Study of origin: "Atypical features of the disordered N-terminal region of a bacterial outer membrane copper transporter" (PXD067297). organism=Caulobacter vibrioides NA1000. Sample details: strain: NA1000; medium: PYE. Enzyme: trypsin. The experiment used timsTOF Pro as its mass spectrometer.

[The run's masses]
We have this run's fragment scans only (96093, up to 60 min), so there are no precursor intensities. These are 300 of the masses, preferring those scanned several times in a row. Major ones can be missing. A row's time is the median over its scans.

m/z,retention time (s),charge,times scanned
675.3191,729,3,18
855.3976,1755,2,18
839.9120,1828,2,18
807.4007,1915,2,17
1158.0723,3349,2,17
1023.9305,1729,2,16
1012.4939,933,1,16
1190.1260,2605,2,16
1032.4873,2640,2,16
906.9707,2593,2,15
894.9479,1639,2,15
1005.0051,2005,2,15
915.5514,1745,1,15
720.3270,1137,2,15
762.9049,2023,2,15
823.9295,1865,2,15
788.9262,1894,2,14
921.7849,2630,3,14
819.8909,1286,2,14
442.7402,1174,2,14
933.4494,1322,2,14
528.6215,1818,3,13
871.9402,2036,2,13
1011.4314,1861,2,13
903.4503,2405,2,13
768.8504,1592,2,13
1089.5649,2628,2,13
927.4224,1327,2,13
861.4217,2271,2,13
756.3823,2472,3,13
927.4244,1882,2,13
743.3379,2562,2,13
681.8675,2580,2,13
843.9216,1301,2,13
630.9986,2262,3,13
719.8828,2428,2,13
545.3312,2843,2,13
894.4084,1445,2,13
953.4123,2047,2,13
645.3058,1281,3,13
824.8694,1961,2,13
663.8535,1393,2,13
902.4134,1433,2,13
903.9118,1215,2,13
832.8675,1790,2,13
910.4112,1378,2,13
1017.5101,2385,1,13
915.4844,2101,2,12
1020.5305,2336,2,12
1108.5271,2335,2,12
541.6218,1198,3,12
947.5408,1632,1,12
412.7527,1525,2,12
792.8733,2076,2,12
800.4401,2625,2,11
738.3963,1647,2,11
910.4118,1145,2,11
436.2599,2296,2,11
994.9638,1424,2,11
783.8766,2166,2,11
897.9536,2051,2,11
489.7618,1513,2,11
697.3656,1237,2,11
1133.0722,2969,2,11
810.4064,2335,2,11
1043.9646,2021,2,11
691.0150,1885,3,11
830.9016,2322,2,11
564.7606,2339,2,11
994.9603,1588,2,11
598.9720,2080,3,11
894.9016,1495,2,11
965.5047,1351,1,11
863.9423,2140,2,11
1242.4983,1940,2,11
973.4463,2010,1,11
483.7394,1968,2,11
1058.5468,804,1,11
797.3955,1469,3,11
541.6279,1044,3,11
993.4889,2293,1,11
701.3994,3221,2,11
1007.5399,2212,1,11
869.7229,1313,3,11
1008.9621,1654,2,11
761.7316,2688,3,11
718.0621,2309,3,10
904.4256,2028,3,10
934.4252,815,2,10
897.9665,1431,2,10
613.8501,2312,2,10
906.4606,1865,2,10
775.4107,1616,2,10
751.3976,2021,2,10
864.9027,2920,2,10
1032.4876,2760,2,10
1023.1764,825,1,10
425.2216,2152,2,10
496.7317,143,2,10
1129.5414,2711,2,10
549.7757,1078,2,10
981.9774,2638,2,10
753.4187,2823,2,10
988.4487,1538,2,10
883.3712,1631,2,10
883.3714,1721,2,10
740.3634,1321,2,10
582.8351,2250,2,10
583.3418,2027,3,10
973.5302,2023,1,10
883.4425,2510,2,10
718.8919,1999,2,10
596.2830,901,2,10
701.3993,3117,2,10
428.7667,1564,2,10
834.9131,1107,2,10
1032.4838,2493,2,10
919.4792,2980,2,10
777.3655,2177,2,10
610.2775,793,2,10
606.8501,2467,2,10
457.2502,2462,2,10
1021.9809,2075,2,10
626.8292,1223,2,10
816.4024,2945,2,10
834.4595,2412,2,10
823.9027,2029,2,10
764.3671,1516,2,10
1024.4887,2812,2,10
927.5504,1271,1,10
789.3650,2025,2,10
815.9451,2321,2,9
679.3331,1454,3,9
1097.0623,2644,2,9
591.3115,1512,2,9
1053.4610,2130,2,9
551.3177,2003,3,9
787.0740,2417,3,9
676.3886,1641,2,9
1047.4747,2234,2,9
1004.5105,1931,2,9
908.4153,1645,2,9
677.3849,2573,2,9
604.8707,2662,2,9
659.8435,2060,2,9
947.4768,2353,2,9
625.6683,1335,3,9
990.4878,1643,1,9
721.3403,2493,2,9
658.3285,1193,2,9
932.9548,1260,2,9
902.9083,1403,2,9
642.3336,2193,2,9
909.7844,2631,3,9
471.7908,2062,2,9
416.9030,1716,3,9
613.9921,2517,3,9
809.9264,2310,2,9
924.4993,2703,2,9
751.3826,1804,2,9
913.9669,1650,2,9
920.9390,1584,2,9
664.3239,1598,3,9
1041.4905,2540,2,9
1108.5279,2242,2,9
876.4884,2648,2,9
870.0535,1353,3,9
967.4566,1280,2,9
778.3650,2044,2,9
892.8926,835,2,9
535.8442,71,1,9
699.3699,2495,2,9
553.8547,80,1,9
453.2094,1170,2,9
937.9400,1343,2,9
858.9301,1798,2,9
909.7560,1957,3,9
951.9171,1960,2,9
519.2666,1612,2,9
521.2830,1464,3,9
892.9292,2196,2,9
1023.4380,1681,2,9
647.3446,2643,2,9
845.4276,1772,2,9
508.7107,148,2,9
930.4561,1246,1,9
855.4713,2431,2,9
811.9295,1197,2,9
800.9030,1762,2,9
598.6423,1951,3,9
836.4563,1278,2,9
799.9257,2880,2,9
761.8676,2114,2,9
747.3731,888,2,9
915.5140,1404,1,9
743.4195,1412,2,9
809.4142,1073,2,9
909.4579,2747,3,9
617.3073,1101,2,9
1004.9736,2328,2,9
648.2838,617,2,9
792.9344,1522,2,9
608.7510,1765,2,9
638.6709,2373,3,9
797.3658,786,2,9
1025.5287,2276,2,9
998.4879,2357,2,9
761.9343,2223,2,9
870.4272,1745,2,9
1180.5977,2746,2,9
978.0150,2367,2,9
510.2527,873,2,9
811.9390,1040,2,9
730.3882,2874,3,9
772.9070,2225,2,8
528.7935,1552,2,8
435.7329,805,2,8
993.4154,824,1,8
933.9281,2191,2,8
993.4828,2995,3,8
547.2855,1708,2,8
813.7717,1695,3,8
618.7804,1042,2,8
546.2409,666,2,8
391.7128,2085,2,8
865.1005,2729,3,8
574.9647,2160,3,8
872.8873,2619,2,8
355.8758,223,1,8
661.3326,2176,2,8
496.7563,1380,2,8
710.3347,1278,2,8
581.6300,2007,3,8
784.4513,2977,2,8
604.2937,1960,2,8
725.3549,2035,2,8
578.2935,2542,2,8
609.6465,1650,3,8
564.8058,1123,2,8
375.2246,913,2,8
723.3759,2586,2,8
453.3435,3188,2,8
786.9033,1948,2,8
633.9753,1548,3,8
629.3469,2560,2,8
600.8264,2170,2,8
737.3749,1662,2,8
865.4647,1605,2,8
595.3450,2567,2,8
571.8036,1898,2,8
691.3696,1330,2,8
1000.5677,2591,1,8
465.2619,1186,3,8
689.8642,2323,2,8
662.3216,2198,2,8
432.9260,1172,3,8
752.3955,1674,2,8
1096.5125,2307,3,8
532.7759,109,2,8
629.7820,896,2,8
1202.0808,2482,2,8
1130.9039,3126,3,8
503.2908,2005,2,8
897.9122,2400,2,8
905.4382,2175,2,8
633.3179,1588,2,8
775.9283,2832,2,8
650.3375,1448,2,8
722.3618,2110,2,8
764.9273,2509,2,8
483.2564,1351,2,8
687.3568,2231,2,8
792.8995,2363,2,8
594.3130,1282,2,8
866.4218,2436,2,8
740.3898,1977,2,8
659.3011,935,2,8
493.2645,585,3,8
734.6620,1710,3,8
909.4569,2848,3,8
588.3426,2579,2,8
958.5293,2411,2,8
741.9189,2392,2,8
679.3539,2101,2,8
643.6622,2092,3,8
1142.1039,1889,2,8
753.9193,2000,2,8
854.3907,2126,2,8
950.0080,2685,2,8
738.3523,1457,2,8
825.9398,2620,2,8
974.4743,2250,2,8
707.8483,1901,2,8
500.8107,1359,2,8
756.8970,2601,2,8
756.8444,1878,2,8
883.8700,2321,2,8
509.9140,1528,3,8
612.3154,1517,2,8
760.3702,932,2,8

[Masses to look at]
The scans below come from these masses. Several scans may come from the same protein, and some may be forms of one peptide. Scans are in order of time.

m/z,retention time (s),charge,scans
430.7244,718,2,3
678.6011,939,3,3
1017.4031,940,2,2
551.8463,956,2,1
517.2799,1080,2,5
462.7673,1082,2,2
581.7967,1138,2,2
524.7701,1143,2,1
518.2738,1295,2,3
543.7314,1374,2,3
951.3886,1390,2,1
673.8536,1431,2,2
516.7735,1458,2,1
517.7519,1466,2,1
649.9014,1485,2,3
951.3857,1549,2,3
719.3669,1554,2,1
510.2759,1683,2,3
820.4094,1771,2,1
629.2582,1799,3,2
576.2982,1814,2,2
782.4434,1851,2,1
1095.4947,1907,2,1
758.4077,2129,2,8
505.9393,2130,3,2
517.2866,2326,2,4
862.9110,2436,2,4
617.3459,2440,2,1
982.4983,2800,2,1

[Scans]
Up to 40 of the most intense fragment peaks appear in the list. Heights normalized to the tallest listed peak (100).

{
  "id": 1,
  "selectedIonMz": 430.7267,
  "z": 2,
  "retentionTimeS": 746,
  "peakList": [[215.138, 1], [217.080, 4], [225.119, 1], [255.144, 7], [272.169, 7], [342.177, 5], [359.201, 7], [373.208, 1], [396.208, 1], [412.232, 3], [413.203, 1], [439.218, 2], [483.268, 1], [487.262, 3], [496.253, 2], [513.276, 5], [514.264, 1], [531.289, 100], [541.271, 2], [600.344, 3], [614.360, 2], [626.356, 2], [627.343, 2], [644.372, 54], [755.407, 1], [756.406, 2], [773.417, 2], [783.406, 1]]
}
Leading candidate: SEITASPR
Posterior probability: 99%
From: Biotin synthase (bioB, B8H640)
What each peak is:
- 531.289: y5
- 644.372: y6
- 272.169: y2
- 255.144: y2-NH3
- 359.201: y3
- 342.177: y3-NH3
- 513.276: y5-H2O
- 217.080: b2
- 412.232: y4-H2O
- 626.356: y6-H2O
- 773.417: y7
- 627.343: y6-NH3
- 413.203: b4-H2O
- 514.264: y5-NH3
- 755.407: y7-H2O
- 373.208: int. ITAS
- 215.138: int. IT

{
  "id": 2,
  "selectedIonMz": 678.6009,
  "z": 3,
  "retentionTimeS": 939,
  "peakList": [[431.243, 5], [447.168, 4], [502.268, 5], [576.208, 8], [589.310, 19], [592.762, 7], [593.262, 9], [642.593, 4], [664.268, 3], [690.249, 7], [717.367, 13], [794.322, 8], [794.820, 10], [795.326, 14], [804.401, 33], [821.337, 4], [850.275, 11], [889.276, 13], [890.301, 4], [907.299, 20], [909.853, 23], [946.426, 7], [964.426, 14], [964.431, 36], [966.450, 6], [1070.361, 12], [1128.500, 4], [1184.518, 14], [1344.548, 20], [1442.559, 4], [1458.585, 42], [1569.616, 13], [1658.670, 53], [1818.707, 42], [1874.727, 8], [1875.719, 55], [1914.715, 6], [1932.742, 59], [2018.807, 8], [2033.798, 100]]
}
Leading candidate: TGGC[+57.0215]AENC[+57.0215]GYC[+57.0215]SQSAHFK
Posterior probability: 99%
From: Biotin synthase (bioB, B8H640)
What each peak is:
- 2033.798: precursor
- 1932.742: y17
- 1875.719: y16
- 1658.670: y14
- 1458.585: y12
- 1818.707: y15
- 964.431: y8
- 804.401: y7
- 909.853: y15^2
- 907.299: b9
- 1344.548: y11
- 589.310: y5
- 1184.518: y10
- 795.326: y13^2+2i
- 717.367: y6
- 1569.616: y13-H2O
- 1070.361: b10
- 850.275: b8
- 794.820: y13^2+i
- 593.262: y10^2+i
- 576.208: b6
- 794.322: y13^2
- 592.762: y10^2
- 690.249: b7
- 946.426: y8-H2O
- 1914.715: y17-H2O
- 431.243: y3
- 447.168: b5
- 664.268: y11-NH3^2

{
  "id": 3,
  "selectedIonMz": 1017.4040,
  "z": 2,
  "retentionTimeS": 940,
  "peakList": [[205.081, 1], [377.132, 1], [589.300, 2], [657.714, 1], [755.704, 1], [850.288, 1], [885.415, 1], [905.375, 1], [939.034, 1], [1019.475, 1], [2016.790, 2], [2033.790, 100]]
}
Leading candidate: TGGC[+57.0215]AENC[+57.0215]GYC[+57.0215]SQSAHFK
Posterior probability: 60%
From: Biotin synthase (bioB, B8H640), if the peptide is right
What each peak is:
- 2033.790: precursor
- 589.300: y5
- 850.288: b8

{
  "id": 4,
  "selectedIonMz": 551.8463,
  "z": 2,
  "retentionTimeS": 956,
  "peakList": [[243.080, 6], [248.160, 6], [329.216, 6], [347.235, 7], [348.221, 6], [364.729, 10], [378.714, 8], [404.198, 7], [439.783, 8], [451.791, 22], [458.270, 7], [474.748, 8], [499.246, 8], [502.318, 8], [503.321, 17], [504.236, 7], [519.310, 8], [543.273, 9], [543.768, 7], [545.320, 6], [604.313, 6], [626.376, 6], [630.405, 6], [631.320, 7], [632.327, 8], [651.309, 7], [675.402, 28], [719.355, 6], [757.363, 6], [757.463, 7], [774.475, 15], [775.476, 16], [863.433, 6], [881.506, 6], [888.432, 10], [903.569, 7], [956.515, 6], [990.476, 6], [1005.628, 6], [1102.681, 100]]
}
Leading candidate: VTKVNTIVTK
Posterior probability: 99%
From: Large ribosomal subunit protein uL23 (rplW, B8H4D6)
What each peak is:
- 1102.681: precursor
- 675.402: y6
- 451.791: y8^2
- 774.475: y7
- 502.318: y9^2
- 347.235: y3
- 248.160: y2
- 329.216: b3

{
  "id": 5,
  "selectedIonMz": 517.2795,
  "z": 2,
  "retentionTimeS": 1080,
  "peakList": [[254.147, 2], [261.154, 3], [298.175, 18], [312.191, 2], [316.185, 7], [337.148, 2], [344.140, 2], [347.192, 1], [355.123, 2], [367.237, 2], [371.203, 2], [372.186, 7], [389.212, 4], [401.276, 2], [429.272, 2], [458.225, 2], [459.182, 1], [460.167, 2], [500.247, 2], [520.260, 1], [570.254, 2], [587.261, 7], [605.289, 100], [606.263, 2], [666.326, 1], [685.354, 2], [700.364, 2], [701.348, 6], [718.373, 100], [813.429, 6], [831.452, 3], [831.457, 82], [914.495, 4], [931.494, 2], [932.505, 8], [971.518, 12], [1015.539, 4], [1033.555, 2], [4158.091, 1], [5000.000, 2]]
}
Leading candidate: TTLLSEQNK
Posterior probability: 99%
From: Large ribosomal subunit protein uL23 (rplW, B8H4D6)
What each peak is:
- 718.373: y6
- 605.289: y5
- 831.457: y7
- 298.175: b3-H2O
- 932.505: y8
- 316.185: b3
- 372.186: y3-NH3
- 701.348: y6-NH3
- 389.212: y3
- 914.495: y8-H2O
- 261.154: y2
- 1033.555: precursor
- 371.203: y3-H2O
- 458.225: int. LSEQ
- 700.364: y6-H2O
- 429.272: b4
- 500.247: y4-H2O
- 401.276: a4
- 459.182: int. SEQN

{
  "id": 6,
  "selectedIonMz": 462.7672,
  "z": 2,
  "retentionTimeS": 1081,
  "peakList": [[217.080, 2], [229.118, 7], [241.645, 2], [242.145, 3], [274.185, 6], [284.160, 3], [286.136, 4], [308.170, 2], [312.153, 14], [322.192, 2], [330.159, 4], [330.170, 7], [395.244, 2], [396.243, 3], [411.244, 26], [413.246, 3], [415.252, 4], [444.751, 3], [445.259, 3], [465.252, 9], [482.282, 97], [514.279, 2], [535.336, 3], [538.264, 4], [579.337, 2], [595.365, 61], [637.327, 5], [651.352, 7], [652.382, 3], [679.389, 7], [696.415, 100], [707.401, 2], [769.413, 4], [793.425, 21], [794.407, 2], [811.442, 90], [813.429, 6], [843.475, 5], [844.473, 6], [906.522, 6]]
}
Leading candidate: LDTLAHVR
Posterior probability: 99%
From: Biotin synthase (bioB, B8H640)
What each peak is:
- 696.415: y6
- 482.282: y4
- 811.442: y7
- 595.365: y5
- 411.244: y3
- 793.425: y7-H2O
- 312.153: b3-H2O
- 465.252: y4-NH3
- 679.389: y6-NH3
- 229.118: b2
- 651.352: b6
- 330.170: b3
- 274.185: y2
- 794.407: y7-NH3
- 241.645: y4^2
- 514.279: b5
- 308.170: int. AHV
- 217.080: int. DT

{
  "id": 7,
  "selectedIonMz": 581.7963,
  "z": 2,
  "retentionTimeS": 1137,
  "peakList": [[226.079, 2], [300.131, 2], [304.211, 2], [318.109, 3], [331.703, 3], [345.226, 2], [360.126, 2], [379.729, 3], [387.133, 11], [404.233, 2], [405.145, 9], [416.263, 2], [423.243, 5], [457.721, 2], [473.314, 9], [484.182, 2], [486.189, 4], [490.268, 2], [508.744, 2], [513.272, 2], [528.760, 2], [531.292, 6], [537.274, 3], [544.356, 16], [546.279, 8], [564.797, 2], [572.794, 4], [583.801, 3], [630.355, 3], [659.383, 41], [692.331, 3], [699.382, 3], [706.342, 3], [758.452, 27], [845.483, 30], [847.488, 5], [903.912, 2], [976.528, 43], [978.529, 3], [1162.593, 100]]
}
Leading candidate: ADMSVDAGLRK
Posterior probability: 99%
From: Uncharacterized protein CC_3663 (CC_3663, Q9A2A3)
What each peak is:
- 1162.593: precursor
- 976.528: y9
- 659.383: y6
- 845.483: y8
- 758.452: y7
- 544.356: y5
- 387.133: b4-H2O
- 473.314: y4
- 405.145: b4
- 546.279: y10^2
- 423.243: y8^2
- 572.794: precursor-H2O^2
- 318.109: b3
- 537.274: y10-H2O^2
- 379.729: y7^2
- 508.744: b10^2

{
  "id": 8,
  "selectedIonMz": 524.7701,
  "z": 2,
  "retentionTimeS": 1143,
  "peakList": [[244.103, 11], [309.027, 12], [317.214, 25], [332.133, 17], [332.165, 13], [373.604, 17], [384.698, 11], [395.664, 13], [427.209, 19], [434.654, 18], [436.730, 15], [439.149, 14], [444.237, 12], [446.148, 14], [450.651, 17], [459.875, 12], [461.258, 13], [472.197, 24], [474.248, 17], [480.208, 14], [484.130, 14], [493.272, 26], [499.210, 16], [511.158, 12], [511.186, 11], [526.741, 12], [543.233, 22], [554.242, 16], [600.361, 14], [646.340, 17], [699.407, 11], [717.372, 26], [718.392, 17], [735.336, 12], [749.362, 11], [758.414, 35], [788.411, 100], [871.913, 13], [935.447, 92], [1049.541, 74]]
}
Leading candidate: LM[+15.9949]AADDVVAK
Posterior probability: 99%
From: Biotin synthase (bioB, B8H640)
What each peak is:
- 788.411: y8
- 935.447: y9
- 717.372: y7
- 317.214: y3
- 646.340: y6
- 332.165: b3

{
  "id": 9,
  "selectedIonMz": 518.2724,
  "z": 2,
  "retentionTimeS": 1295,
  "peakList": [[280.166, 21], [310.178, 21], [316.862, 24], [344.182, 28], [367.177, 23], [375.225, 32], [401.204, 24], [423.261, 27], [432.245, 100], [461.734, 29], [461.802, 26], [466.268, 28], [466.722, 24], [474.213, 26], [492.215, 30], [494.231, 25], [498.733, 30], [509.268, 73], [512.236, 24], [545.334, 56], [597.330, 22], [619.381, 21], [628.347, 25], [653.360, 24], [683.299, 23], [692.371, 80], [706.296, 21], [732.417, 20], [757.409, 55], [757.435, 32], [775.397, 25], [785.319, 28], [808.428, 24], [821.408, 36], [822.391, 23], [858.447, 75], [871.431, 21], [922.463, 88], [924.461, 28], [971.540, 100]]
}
Leading candidate: LTEM[+15.9949]IGEVK
Posterior probability: 99%
From: Biotin synthase (bioB, B8H640)
What each peak is:
- 432.245: y4
- 922.463: y8
- 692.371: y6
- 509.268: precursor-H2O^2
- 545.334: y5
- 757.409: y7-CH4SO
- 821.408: y7
- 375.225: y3
- 461.734: y8^2
- 344.182: b3
- 597.330: b6-CH4SO
- 871.431: b8-H2O

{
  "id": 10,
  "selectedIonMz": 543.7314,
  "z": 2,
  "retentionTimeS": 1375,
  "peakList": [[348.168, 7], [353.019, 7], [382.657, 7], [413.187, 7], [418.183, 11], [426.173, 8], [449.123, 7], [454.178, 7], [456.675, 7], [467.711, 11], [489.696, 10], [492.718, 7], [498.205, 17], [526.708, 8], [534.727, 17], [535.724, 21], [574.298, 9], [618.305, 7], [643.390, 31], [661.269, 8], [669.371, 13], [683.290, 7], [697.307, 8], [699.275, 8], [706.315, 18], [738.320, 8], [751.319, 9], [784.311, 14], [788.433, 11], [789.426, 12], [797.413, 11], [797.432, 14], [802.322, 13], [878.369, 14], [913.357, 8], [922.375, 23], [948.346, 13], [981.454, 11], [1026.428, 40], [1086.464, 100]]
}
Leading candidate: no peptide assigned

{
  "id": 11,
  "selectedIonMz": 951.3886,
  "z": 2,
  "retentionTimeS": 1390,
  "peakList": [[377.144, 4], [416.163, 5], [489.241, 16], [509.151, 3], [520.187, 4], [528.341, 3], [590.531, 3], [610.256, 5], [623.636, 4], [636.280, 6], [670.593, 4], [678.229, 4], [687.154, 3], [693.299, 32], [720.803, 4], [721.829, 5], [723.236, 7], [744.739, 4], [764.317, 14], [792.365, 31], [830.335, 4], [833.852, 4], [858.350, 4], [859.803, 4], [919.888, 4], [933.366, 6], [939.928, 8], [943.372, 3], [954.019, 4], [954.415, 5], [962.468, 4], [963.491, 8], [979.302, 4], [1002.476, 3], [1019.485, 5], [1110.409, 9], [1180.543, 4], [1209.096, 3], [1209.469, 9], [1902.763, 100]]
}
Leading candidate: DAGMSTC[+57.0215]C[+57.0215]GGIVGM[+15.9949]GEQR
Posterior probability: 99%
From: Biotin synthase (bioB, B8H640)
What each peak is:
- 693.299: y6
- 792.365: y7
- 489.241: y4
- 764.317: y14^2
- 1209.469: b12
- 1110.409: b11
- 723.236: b7
- 636.280: y5
- 1019.485: y10
- 962.468: y9
- 858.350: y16^2
- 979.302: b10-H2O
- 720.803: y13^2
- 1002.476: y10-NH3

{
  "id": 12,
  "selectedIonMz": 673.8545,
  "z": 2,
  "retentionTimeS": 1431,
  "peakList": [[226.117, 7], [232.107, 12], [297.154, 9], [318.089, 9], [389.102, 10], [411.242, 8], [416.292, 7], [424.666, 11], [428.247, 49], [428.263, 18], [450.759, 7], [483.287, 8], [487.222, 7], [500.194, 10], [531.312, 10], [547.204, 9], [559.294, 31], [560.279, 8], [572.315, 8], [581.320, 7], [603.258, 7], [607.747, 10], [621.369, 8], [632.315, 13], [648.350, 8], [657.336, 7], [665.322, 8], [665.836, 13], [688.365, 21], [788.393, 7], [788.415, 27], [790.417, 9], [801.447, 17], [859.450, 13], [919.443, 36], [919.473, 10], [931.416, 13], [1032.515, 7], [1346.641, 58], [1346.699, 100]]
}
Leading candidate: ADKLMAADDVVAK
Posterior probability: 90%
From: Biotin synthase (bioB, B8H640)
What each peak is:
- 1346.699: precursor
- 428.247: b4
- 919.443: y9
- 559.294: b5
- 788.415: y8
- 931.416: b9
- 531.312: y5
- 297.154: b3-H2O
- 572.315: y11-NH3^2
- 416.292: y4

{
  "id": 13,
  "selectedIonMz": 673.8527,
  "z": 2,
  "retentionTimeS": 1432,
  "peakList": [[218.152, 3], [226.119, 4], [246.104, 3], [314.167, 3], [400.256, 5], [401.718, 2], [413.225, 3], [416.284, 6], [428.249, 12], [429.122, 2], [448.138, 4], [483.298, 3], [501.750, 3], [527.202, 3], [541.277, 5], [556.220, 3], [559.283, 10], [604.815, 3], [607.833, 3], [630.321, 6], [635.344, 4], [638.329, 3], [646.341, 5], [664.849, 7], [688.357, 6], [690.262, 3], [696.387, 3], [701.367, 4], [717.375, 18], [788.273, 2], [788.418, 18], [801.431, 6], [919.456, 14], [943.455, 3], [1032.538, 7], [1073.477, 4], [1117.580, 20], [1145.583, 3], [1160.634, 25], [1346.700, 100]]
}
The same precursor as scan 12 and at about the same time. The peaks in common include scan 12's b4, b5, y4, y8 and y9.
Leading candidate: ADKLMAADDVVAK
Posterior probability: 99%
From: Biotin synthase (bioB, B8H640)
What each peak is:
- 1346.700: precursor
- 1160.634: y11
- 788.418: y8
- 717.375: y7
- 919.456: y9
- 428.249: b4
- 559.283: b5
- 664.849: precursor-H2O^2
- 1032.538: y10
- 630.321: b6
- 416.284: y4
- 541.277: b5-H2O
- 646.341: y6
- 400.256: a4
- 701.367: b7
- 218.152: y2
- 638.329: y12^2

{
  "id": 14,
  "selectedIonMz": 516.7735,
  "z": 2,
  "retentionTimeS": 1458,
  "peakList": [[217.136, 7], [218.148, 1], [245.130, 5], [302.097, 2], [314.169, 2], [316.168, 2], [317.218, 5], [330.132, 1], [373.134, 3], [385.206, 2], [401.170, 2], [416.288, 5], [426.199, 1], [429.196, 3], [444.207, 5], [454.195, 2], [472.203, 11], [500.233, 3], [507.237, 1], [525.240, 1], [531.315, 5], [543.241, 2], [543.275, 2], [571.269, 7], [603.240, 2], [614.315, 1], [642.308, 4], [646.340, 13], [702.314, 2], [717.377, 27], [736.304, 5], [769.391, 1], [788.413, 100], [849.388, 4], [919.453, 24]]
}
Against scan 8, this peptide measures about 15.99 Da lighter. Recurring here: that scan's y3, y6, y7 and y8. Moved by the same mass: scan 8's b3 to 316.168, y9 to 919.453.
Leading candidate: LMAADDVVAK
Posterior probability: 99%
From: Biotin synthase (bioB, B8H640)
What each peak is:
- 788.413: y8
- 717.377: y7
- 919.453: y9
- 646.340: y6
- 217.136: a2
- 245.130: b2
- 531.315: y5
- 416.288: y4
- 317.218: y3
- 373.134: int. AADD
- 429.196: int. DDVV
- 385.206: int. DVVA
- 302.097: int. ADD
- 316.168: b3
- 314.169: int. DVV
- 218.148: y2

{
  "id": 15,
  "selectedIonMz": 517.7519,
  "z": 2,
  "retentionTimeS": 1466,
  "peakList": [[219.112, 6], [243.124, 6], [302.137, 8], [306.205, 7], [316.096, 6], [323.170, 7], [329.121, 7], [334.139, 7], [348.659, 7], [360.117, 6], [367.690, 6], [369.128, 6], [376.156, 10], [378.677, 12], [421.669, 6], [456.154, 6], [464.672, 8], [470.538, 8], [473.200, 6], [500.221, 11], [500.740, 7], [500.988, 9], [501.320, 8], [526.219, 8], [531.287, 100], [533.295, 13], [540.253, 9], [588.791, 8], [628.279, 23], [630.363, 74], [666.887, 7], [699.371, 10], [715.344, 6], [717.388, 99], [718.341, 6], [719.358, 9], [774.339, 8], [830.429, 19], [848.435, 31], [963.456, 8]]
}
Relative to scan 7, the neutral mass is about 128.09 Da lighter. Shifted by that mass: that scan's y6 to 531.287 (y5 here), y7 to 630.363 (y6 here), y8 to 717.388 (y7 here), y9 to 848.435 (y8 here).
Leading candidate: ADMSVDAGLR
Posterior probability: 99%
From: Uncharacterized protein CC_3663 (CC_3663, Q9A2A3)
What each peak is:
- 531.287: y5
- 717.388: y7
- 630.363: y6
- 848.435: y8
- 699.371: y7-H2O
- 963.456: y9

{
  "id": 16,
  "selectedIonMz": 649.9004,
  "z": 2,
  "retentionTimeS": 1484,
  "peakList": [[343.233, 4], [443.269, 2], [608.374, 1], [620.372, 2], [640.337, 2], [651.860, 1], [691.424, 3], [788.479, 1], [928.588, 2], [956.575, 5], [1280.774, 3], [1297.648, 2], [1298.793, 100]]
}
Leading candidate: RPPVAVAPPAPVK
Posterior probability: 90%
From: Conserved hypothetical membrane protein (CCNA_00707, A0A0H3C6E7)
What each peak is:
- 1298.793: precursor
- 956.575: b10
- 343.233: y3
- 691.424: b7
- 443.269: b9^2
- 608.374: y6
- 788.479: b8

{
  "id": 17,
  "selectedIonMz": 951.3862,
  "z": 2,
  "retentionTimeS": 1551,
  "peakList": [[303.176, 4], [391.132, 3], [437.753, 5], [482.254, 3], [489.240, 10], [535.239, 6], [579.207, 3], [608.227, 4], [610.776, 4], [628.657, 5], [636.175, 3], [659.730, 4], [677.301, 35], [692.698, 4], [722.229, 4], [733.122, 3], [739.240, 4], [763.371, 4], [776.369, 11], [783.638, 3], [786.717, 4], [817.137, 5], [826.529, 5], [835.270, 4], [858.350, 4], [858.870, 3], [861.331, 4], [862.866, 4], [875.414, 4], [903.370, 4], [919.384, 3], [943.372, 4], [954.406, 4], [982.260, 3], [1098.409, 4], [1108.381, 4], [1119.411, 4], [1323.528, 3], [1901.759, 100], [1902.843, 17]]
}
Leading candidate: DAGM[+15.9949]STC[+57.0215]C[+57.0215]GGIVGMGEQR
Posterior probability: 90%
From: Biotin synthase (bioB, B8H640)
What each peak is:
- 1901.759: precursor
- 677.301: y6
- 776.369: y7
- 489.240: y4
- 303.176: y2
- 835.270: b8-CH4SO
- 739.240: b7
- 1108.381: b11-H2O
- 858.350: y16^2
- 391.132: b4
- 579.207: b6
- 919.384: precursor-CH4SO^2

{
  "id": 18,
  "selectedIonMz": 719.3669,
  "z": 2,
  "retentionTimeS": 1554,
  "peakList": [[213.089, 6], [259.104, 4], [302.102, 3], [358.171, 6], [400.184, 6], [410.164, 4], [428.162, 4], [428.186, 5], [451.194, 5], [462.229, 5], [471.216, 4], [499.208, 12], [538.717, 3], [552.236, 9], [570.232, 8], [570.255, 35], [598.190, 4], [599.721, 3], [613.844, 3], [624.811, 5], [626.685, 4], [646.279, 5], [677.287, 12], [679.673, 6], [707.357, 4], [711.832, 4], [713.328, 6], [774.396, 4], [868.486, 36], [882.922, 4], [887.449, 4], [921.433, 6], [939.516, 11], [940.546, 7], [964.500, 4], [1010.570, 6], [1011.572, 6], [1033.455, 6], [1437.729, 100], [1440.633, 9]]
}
Leading candidate: PDSGAAAPPVIDTAR
Posterior probability: 90%
From: Ferrous iron transport protein B (CCNA_00749, A0A0H3C5G5)
What each peak is:
- 1437.729: precursor
- 868.486: y8
- 570.255: b7
- 499.208: b6
- 939.516: y9
- 552.236: b7-H2O
- 1011.572: y10+i
- 1010.570: y10
- 213.089: b2
- 462.229: y4
- 410.164: b5-H2O
- 471.216: a6

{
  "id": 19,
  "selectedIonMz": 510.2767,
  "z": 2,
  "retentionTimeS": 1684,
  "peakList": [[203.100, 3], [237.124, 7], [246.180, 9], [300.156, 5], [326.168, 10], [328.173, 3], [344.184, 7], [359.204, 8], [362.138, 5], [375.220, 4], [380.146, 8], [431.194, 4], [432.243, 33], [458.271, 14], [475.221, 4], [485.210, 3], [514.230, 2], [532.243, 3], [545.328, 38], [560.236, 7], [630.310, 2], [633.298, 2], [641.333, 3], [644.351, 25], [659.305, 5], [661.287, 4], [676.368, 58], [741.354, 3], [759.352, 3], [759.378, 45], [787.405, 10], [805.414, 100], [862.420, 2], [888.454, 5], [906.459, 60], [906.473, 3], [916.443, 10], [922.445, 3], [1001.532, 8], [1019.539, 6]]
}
Against scan 9, this peptide measures about 15.99 Da lighter. Shared peaks include that scan's b3, y3, y4 and y5. Moved by the same mass: that scan's y6 to 676.368, y7 to 805.414, y8 to 906.459.
Leading candidate: LTEMIGEVK
Posterior probability: 99%
From: Biotin synthase (bioB, B8H640)
What each peak is:
- 805.414: y7
- 906.459: y8
- 676.368: y6
- 545.328: y5
- 432.243: y4
- 787.405: y7-H2O
- 326.168: b3-H2O
- 246.180: y2
- 344.184: b3
- 1019.539: precursor
- 300.156: int. IGE
- 362.138: int. TEM
- 888.454: y8-H2O
- 475.221: b4
- 431.194: int. EMIG
- 375.220: y3

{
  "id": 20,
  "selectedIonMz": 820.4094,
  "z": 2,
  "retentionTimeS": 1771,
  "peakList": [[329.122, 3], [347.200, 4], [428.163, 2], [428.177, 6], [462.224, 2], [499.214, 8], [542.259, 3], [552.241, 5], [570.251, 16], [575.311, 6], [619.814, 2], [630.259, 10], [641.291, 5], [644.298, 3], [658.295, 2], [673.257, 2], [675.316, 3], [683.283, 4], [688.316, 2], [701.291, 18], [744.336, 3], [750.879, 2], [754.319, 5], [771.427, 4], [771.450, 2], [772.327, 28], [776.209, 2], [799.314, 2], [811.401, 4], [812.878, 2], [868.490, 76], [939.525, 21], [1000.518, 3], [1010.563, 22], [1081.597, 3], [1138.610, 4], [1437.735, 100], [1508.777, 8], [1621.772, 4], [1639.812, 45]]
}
Against scan 18, this peptide measures about 202.09 Da heavier. Shared peaks include scan 18's y4, y8, y9 and y10. Shifted by that mass: scan 18's b6 to 701.291 (b8 here), b7 to 772.327 (b9 here).
Leading candidate: MAPDSGAAAPPVIDTAR
Posterior probability: 99%
From: Ferrous iron transport protein B (CCNA_00749, A0A0H3C5G5)
What each peak is:
- 1437.735: y15
- 868.490: y8
- 1639.812: precursor
- 772.327: b9
- 1010.563: y10
- 939.525: y9
- 701.291: b8
- 630.259: b7
- 1508.777: y16
- 499.214: int. PDSGAA
- 428.177: int. PDSGA
- 575.311: y5
- 754.319: b9-H2O
- 771.427: y7
- 347.200: y3
- 811.401: precursor-H2O^2
- 683.283: b8-H2O
- 1138.610: y12
- 1081.597: y11
- 744.336: a9
- 462.224: y4

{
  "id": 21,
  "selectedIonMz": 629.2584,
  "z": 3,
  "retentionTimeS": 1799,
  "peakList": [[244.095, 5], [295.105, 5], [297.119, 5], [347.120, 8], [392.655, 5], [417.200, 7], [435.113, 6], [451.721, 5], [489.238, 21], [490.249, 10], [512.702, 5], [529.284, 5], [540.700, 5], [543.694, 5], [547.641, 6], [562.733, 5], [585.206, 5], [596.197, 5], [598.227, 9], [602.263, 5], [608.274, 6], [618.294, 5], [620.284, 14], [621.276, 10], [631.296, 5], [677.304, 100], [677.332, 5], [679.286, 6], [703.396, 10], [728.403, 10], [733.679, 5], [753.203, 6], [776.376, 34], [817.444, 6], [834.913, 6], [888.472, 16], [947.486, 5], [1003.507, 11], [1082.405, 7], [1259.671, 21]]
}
Compared with scan 17, this peptide measures about 16.00 Da lighter. Recurring here: that scan's y4, y6 and y7.
Leading candidate: DAGMSTC[+57.0215]C[+57.0215]GGIVGMGEQR
Posterior probability: 90%
From: Biotin synthase (bioB, B8H640)
What each peak is:
- 677.304: y6
- 776.376: y7
- 489.238: y4
- 620.284: y5
- 1003.507: y10
- 435.113: int. C[+57.0215]C[+57.0215]GG
- 602.263: y5-H2O
- 244.095: b3

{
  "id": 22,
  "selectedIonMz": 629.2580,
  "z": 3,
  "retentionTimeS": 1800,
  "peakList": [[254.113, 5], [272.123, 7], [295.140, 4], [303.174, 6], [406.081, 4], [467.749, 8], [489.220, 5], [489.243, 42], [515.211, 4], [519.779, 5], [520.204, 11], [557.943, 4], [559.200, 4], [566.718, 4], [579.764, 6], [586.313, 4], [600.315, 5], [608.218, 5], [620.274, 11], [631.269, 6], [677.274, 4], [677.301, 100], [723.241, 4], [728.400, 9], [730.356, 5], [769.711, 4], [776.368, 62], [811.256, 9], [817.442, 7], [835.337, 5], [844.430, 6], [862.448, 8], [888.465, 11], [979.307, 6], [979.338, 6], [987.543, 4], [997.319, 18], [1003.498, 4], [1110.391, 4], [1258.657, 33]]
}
The same precursor as scan 21 and at about the same time. Shared peaks include that scan's y4, y5, y6, y7 and y10.
Leading candidate: DAGMSTC[+57.0215]C[+57.0215]GGIVGMGEQR
Posterior probability: 90%
From: Biotin synthase (bioB, B8H640)
What each peak is:
- 677.301: y6
- 776.368: y7
- 489.243: y4
- 997.319: b10
- 620.274: y5
- 303.174: y2
- 979.307: b10-H2O
- 1003.498: y10
- 1110.391: b11
- 723.241: b7

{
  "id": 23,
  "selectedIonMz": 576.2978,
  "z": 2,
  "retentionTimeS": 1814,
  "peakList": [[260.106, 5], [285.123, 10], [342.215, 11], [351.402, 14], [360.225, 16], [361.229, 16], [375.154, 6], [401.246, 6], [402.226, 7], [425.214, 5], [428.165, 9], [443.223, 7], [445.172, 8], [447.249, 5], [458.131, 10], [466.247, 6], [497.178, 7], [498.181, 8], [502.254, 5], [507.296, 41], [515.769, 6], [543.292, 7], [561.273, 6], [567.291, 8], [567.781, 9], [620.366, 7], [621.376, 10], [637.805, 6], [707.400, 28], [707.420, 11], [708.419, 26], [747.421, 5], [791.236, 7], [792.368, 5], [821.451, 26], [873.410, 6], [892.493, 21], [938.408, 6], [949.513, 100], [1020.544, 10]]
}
Leading candidate: MAGANSIFVGGK
Posterior probability: 99%
From: Biotin synthase (bioB, B8H640)
What each peak is:
- 949.513: y10
- 507.296: y5
- 707.400: y7
- 821.451: y8
- 892.493: y9
- 360.225: y4
- 342.215: y4-H2O
- 1020.544: y11
- 428.165: b5-NH3
- 567.781: precursor-NH3^2
- 567.291: precursor-H2O^2
- 620.366: y6
- 402.226: y8-H2O^2
- 466.247: y10-H2O^2
- 260.106: b3
- 792.368: b8

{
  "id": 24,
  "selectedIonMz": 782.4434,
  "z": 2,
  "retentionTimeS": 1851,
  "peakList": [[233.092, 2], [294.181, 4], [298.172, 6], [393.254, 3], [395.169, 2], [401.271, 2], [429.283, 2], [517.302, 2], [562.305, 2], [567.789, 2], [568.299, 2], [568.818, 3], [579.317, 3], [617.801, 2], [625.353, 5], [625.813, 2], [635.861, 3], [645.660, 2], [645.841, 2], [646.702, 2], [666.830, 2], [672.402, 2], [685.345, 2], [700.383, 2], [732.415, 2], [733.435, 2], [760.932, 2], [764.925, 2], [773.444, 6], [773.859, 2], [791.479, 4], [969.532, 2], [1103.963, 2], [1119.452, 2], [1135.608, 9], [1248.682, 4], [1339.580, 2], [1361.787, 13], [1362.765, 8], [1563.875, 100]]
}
Relative to scan 5, this peptide measures about 530.33 Da heavier. Shifted by that mass: scan 5's y2 to 791.479 (y6 here), y5 to 1135.608 (y9 here), y6 to 1248.682 (y10 here), y7 to 1361.787 (y11 here).
Leading candidate: TTLLSEQNK[+57.0215]VVFK
Posterior probability: 70%
From: Large ribosomal subunit protein uL23 (rplW, B8H4D6), if the peptide is right
What each peak is:
- 1563.875: precursor
- 1361.787: y11
- 1135.608: y9
- 773.444: precursor-H2O^2
- 298.172: b3-H2O
- 791.479: y6
- 1248.682: y10
- 294.181: y2
- 635.861: b11^2
- 393.254: y3
- 568.299: y9^2
- 700.383: b12-H2O^2

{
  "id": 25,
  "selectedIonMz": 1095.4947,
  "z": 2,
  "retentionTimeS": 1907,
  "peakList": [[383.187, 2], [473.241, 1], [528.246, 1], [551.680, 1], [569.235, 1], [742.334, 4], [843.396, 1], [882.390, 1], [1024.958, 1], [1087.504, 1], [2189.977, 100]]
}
Leading candidate: AAGLDYYNHNLDTGPDYYK
Posterior probability: 60%
From: Biotin synthase (bioB, B8H640), if the peptide is right
What each peak is:
- 2189.977: precursor
- 742.334: y6
- 473.241: y3
- 843.396: y7

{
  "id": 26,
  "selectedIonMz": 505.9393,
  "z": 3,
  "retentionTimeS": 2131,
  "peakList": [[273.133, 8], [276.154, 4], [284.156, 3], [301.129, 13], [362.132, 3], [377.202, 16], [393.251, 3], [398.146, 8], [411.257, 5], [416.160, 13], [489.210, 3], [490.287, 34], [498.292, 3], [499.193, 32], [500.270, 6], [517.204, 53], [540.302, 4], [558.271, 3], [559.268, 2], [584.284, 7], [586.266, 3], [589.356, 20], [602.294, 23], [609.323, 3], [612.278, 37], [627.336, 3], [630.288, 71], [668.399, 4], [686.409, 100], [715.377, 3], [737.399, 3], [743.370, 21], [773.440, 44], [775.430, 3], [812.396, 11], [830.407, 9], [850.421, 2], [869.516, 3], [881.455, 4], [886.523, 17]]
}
Leading candidate: HYDTILSPVITEK
Posterior probability: 99%
From: Large ribosomal subunit protein uL23 (rplW, B8H4D6)
What each peak is:
- 686.409: y6
- 630.288: b5
- 517.204: b4
- 773.440: y7
- 612.278: b5-H2O
- 490.287: y4
- 499.193: b4-H2O
- 602.294: a5
- 743.370: b6
- 589.356: y5
- 886.523: y8
- 377.202: y3
- 416.160: b3
- 301.129: b2
- 812.396: b7-H2O
- 830.407: b7
- 273.133: a2
- 398.146: b3-H2O
- 500.270: precursor-NH3^3
- 411.257: int. ILSP
- 540.302: int. PVITE
- 668.399: y6-H2O
- 276.154: y2
- 489.210: a4
- 715.377: a6

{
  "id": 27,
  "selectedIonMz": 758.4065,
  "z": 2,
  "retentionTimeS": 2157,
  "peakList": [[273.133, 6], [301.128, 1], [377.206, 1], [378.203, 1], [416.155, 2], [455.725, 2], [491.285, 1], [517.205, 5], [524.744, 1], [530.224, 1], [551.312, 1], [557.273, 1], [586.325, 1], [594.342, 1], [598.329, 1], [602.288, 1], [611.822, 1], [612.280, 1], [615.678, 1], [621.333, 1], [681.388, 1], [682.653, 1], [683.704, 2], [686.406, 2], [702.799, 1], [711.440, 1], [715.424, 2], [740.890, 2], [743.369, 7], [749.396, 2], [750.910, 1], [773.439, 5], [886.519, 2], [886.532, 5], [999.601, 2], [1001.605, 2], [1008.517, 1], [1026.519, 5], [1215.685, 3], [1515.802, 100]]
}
Same neutral mass as scan 26, in a different charge state and at about the same time. The peaks in common include scan 26's b2, b3, b4, b6, y3, y6, y7 and y8.
Leading candidate: HYDTILSPVITEK
Posterior probability: 99%
From: Large ribosomal subunit protein uL23 (rplW, B8H4D6)
What each peak is:
- 1515.802: precursor
- 743.369: b6
- 273.133: a2
- 517.205: b4
- 773.439: y7
- 1026.519: b9
- 1215.685: y11
- 886.519: y8
- 999.601: y9
- 749.396: precursor-H2O^2
- 686.406: y6
- 416.155: b3
- 612.280: b5-H2O
- 1008.517: b9-H2O
- 377.206: y3
- 611.822: b11-H2O^2
- 301.128: b2

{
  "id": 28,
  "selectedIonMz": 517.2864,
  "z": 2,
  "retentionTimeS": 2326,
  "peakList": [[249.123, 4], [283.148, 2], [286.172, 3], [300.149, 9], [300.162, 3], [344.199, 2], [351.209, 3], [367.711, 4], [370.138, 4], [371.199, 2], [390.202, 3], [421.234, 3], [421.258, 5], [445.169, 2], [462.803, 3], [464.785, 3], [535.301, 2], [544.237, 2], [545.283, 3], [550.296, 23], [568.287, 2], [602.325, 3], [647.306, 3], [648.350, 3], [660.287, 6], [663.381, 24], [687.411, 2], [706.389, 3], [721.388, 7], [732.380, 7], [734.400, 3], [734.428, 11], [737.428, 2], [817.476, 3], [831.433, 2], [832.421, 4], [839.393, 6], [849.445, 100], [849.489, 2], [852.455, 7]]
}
Leading candidate: AIDAIEFVR
Posterior probability: 99%
From: Biotin synthase (bioB, B8H640)
What each peak is:
- 849.445: y7
- 663.381: y5
- 550.296: y4
- 734.428: y6
- 421.258: y3
- 367.711: y6^2
- 832.421: y7-NH3
- 390.202: int. IEF
- 371.199: b4
- 831.433: y7-H2O

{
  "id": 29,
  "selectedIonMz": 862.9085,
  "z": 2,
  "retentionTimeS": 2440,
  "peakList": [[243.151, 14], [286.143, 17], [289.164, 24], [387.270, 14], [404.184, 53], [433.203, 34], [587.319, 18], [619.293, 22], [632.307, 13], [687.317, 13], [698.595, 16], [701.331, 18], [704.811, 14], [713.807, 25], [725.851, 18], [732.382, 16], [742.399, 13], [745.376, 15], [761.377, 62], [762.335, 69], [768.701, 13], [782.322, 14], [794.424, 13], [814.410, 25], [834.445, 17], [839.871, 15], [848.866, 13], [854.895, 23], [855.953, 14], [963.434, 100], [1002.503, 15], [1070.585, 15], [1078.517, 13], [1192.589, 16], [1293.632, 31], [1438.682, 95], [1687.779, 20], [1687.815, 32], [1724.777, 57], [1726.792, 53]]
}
Leading candidate: no confident match

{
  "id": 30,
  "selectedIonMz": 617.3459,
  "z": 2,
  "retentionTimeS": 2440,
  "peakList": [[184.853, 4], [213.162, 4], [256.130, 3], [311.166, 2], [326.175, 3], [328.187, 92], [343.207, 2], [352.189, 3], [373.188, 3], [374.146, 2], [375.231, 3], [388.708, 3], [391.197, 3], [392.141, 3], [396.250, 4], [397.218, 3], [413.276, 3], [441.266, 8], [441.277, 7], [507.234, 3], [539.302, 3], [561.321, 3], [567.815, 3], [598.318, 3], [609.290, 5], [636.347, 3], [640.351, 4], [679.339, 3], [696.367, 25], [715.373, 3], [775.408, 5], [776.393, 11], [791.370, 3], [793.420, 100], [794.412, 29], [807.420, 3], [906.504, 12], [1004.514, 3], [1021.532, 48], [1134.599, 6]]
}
Leading candidate: VLDLPGTYSLR
Posterior probability: 99%
From: Ferrous iron transport protein B (CCNA_00749, A0A0H3C5G5)
What each peak is:
- 793.420: y7
- 328.187: b3
- 1021.532: y9
- 696.367: y6
- 906.504: y8
- 776.393: y7-NH3
- 441.266: b4
- 1134.599: y10
- 775.408: y7-H2O
- 213.162: b2
- 375.231: y3
- 567.815: y10^2
- 397.218: y7^2
- 413.276: a4
- 256.130: int. PGT
- 1004.514: y9-NH3
- 679.339: y6-NH3
- 311.166: y5-H2O^2

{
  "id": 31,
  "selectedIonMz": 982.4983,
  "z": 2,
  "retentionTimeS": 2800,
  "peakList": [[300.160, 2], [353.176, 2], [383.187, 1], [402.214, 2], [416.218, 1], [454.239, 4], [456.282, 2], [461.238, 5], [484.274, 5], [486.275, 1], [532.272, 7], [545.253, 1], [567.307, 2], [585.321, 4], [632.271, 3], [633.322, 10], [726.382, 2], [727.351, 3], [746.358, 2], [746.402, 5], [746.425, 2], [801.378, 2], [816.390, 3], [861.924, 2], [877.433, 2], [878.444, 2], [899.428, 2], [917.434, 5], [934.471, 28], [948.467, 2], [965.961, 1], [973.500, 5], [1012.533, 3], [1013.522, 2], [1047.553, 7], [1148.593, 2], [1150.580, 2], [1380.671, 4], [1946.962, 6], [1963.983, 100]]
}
Leading candidate: ALGLETC[+57.0215]ATLGMLTADQAK
Posterior probability: 99%
From: Biotin synthase (bioB, B8H640)
What each peak is:
- 1963.983: precursor
- 934.471: y9
- 633.322: y6
- 532.272: y5
- 1047.553: y10
- 484.274: b5
- 917.434: b9
- 973.500: precursor-H2O^2
- 461.238: y4
- 746.402: y7
- 585.321: b6
- 816.390: b8
- 1012.533: b10-H2O
- 727.351: b7-H2O
- 861.924: y16^2
- 1148.593: y11
- 456.282: a5
- 899.428: b9-H2O
- 567.307: b6-H2O
- 877.433: y8

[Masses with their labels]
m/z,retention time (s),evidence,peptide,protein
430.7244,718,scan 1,SEITASPR,bioB
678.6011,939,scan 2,TGGC[+57.0215]AENC[+57.0215]GYC[+57.0215]SQSAHFK,bioB
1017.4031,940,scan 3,TGGC[+57.0215]AENC[+57.0215]GYC[+57.0215]SQSAHFK (uncertain),"bioB, if the peptide is right"
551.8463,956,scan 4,VTKVNTIVTK,rplW
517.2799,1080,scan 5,TTLLSEQNK,rplW
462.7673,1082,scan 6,LDTLAHVR,bioB
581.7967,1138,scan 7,ADMSVDAGLRK,CC_3663
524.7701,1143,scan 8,LM[+15.9949]AADDVVAK,bioB
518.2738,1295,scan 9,LTEM[+15.9949]IGEVK,bioB
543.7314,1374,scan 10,unknown,-
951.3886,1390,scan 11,DAGMSTC[+57.0215]C[+57.0215]GGIVGM[+15.9949]GEQR,bioB
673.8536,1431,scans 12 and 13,ADKLMAADDVVAK,bioB
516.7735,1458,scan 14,LMAADDVVAK,bioB
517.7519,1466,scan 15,ADMSVDAGLR,CC_3663
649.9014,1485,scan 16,RPPVAVAPPAPVK,Conserved hypothetical membrane protein (A0A0H3C6E7)
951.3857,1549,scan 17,DAGM[+15.9949]STC[+57.0215]C[+57.0215]GGIVGMGEQR,bioB
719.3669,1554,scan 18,PDSGAAAPPVIDTAR,Ferrous iron transport protein B (A0A0H3C5G5)
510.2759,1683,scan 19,LTEMIGEVK,bioB
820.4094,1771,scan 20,MAPDSGAAAPPVIDTAR,Ferrous iron transport protein B (A0A0H3C5G5)
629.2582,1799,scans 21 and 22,DAGMSTC[+57.0215]C[+57.0215]GGIVGMGEQR,bioB
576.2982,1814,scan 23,MAGANSIFVGGK,bioB
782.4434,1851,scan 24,TTLLSEQNK[+57.0215]VVFK (uncertain),"rplW, if the peptide is right"
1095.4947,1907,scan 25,AAGLDYYNHNLDTGPDYYK (uncertain),"bioB, if the peptide is right"
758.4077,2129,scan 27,HYDTILSPVITEK,rplW
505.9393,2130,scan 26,HYDTILSPVITEK,rplW
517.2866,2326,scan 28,AIDAIEFVR,bioB
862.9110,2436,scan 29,unknown,-
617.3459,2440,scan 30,VLDLPGTYSLR,Ferrous iron transport protein B (A0A0H3C5G5)
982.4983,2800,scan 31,ALGLETC[+57.0215]ATLGMLTADQAK,bioB

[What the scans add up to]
- Scans 1, 2, 6, 8, 9, 11, 12, 13, 14, 17, 19, 21, 22, 23, 28 and 31: 10 peptides of Biotin synthase (bioB, B8H640). These scans cover residues 2-9, 55-72, 77-89, 118-145, 179-204, 247-255 and 288-299 of its 341 residues. Scans 3 and 25 may belong here too.
- Scans 4, 5, 26 and 27: 3 peptides of Large ribosomal subunit protein uL23 (rplW, B8H4D6). These scans cover residues 7-28 and 54-63 of its 98 residues. Scan 24 may belong here too.
- Scans 7 and 15: 2 peptides of Uncharacterized protein CC_3663 (CC_3663, Q9A2A3). These scans cover residues 17-27 of its 250 residues.
- Scans 18, 20 and 30: 3 peptides of Ferrous iron transport protein B (CCNA_00749, A0A0H3C5G5). These scans cover residues 1-17 and 67-77 of its 631 residues.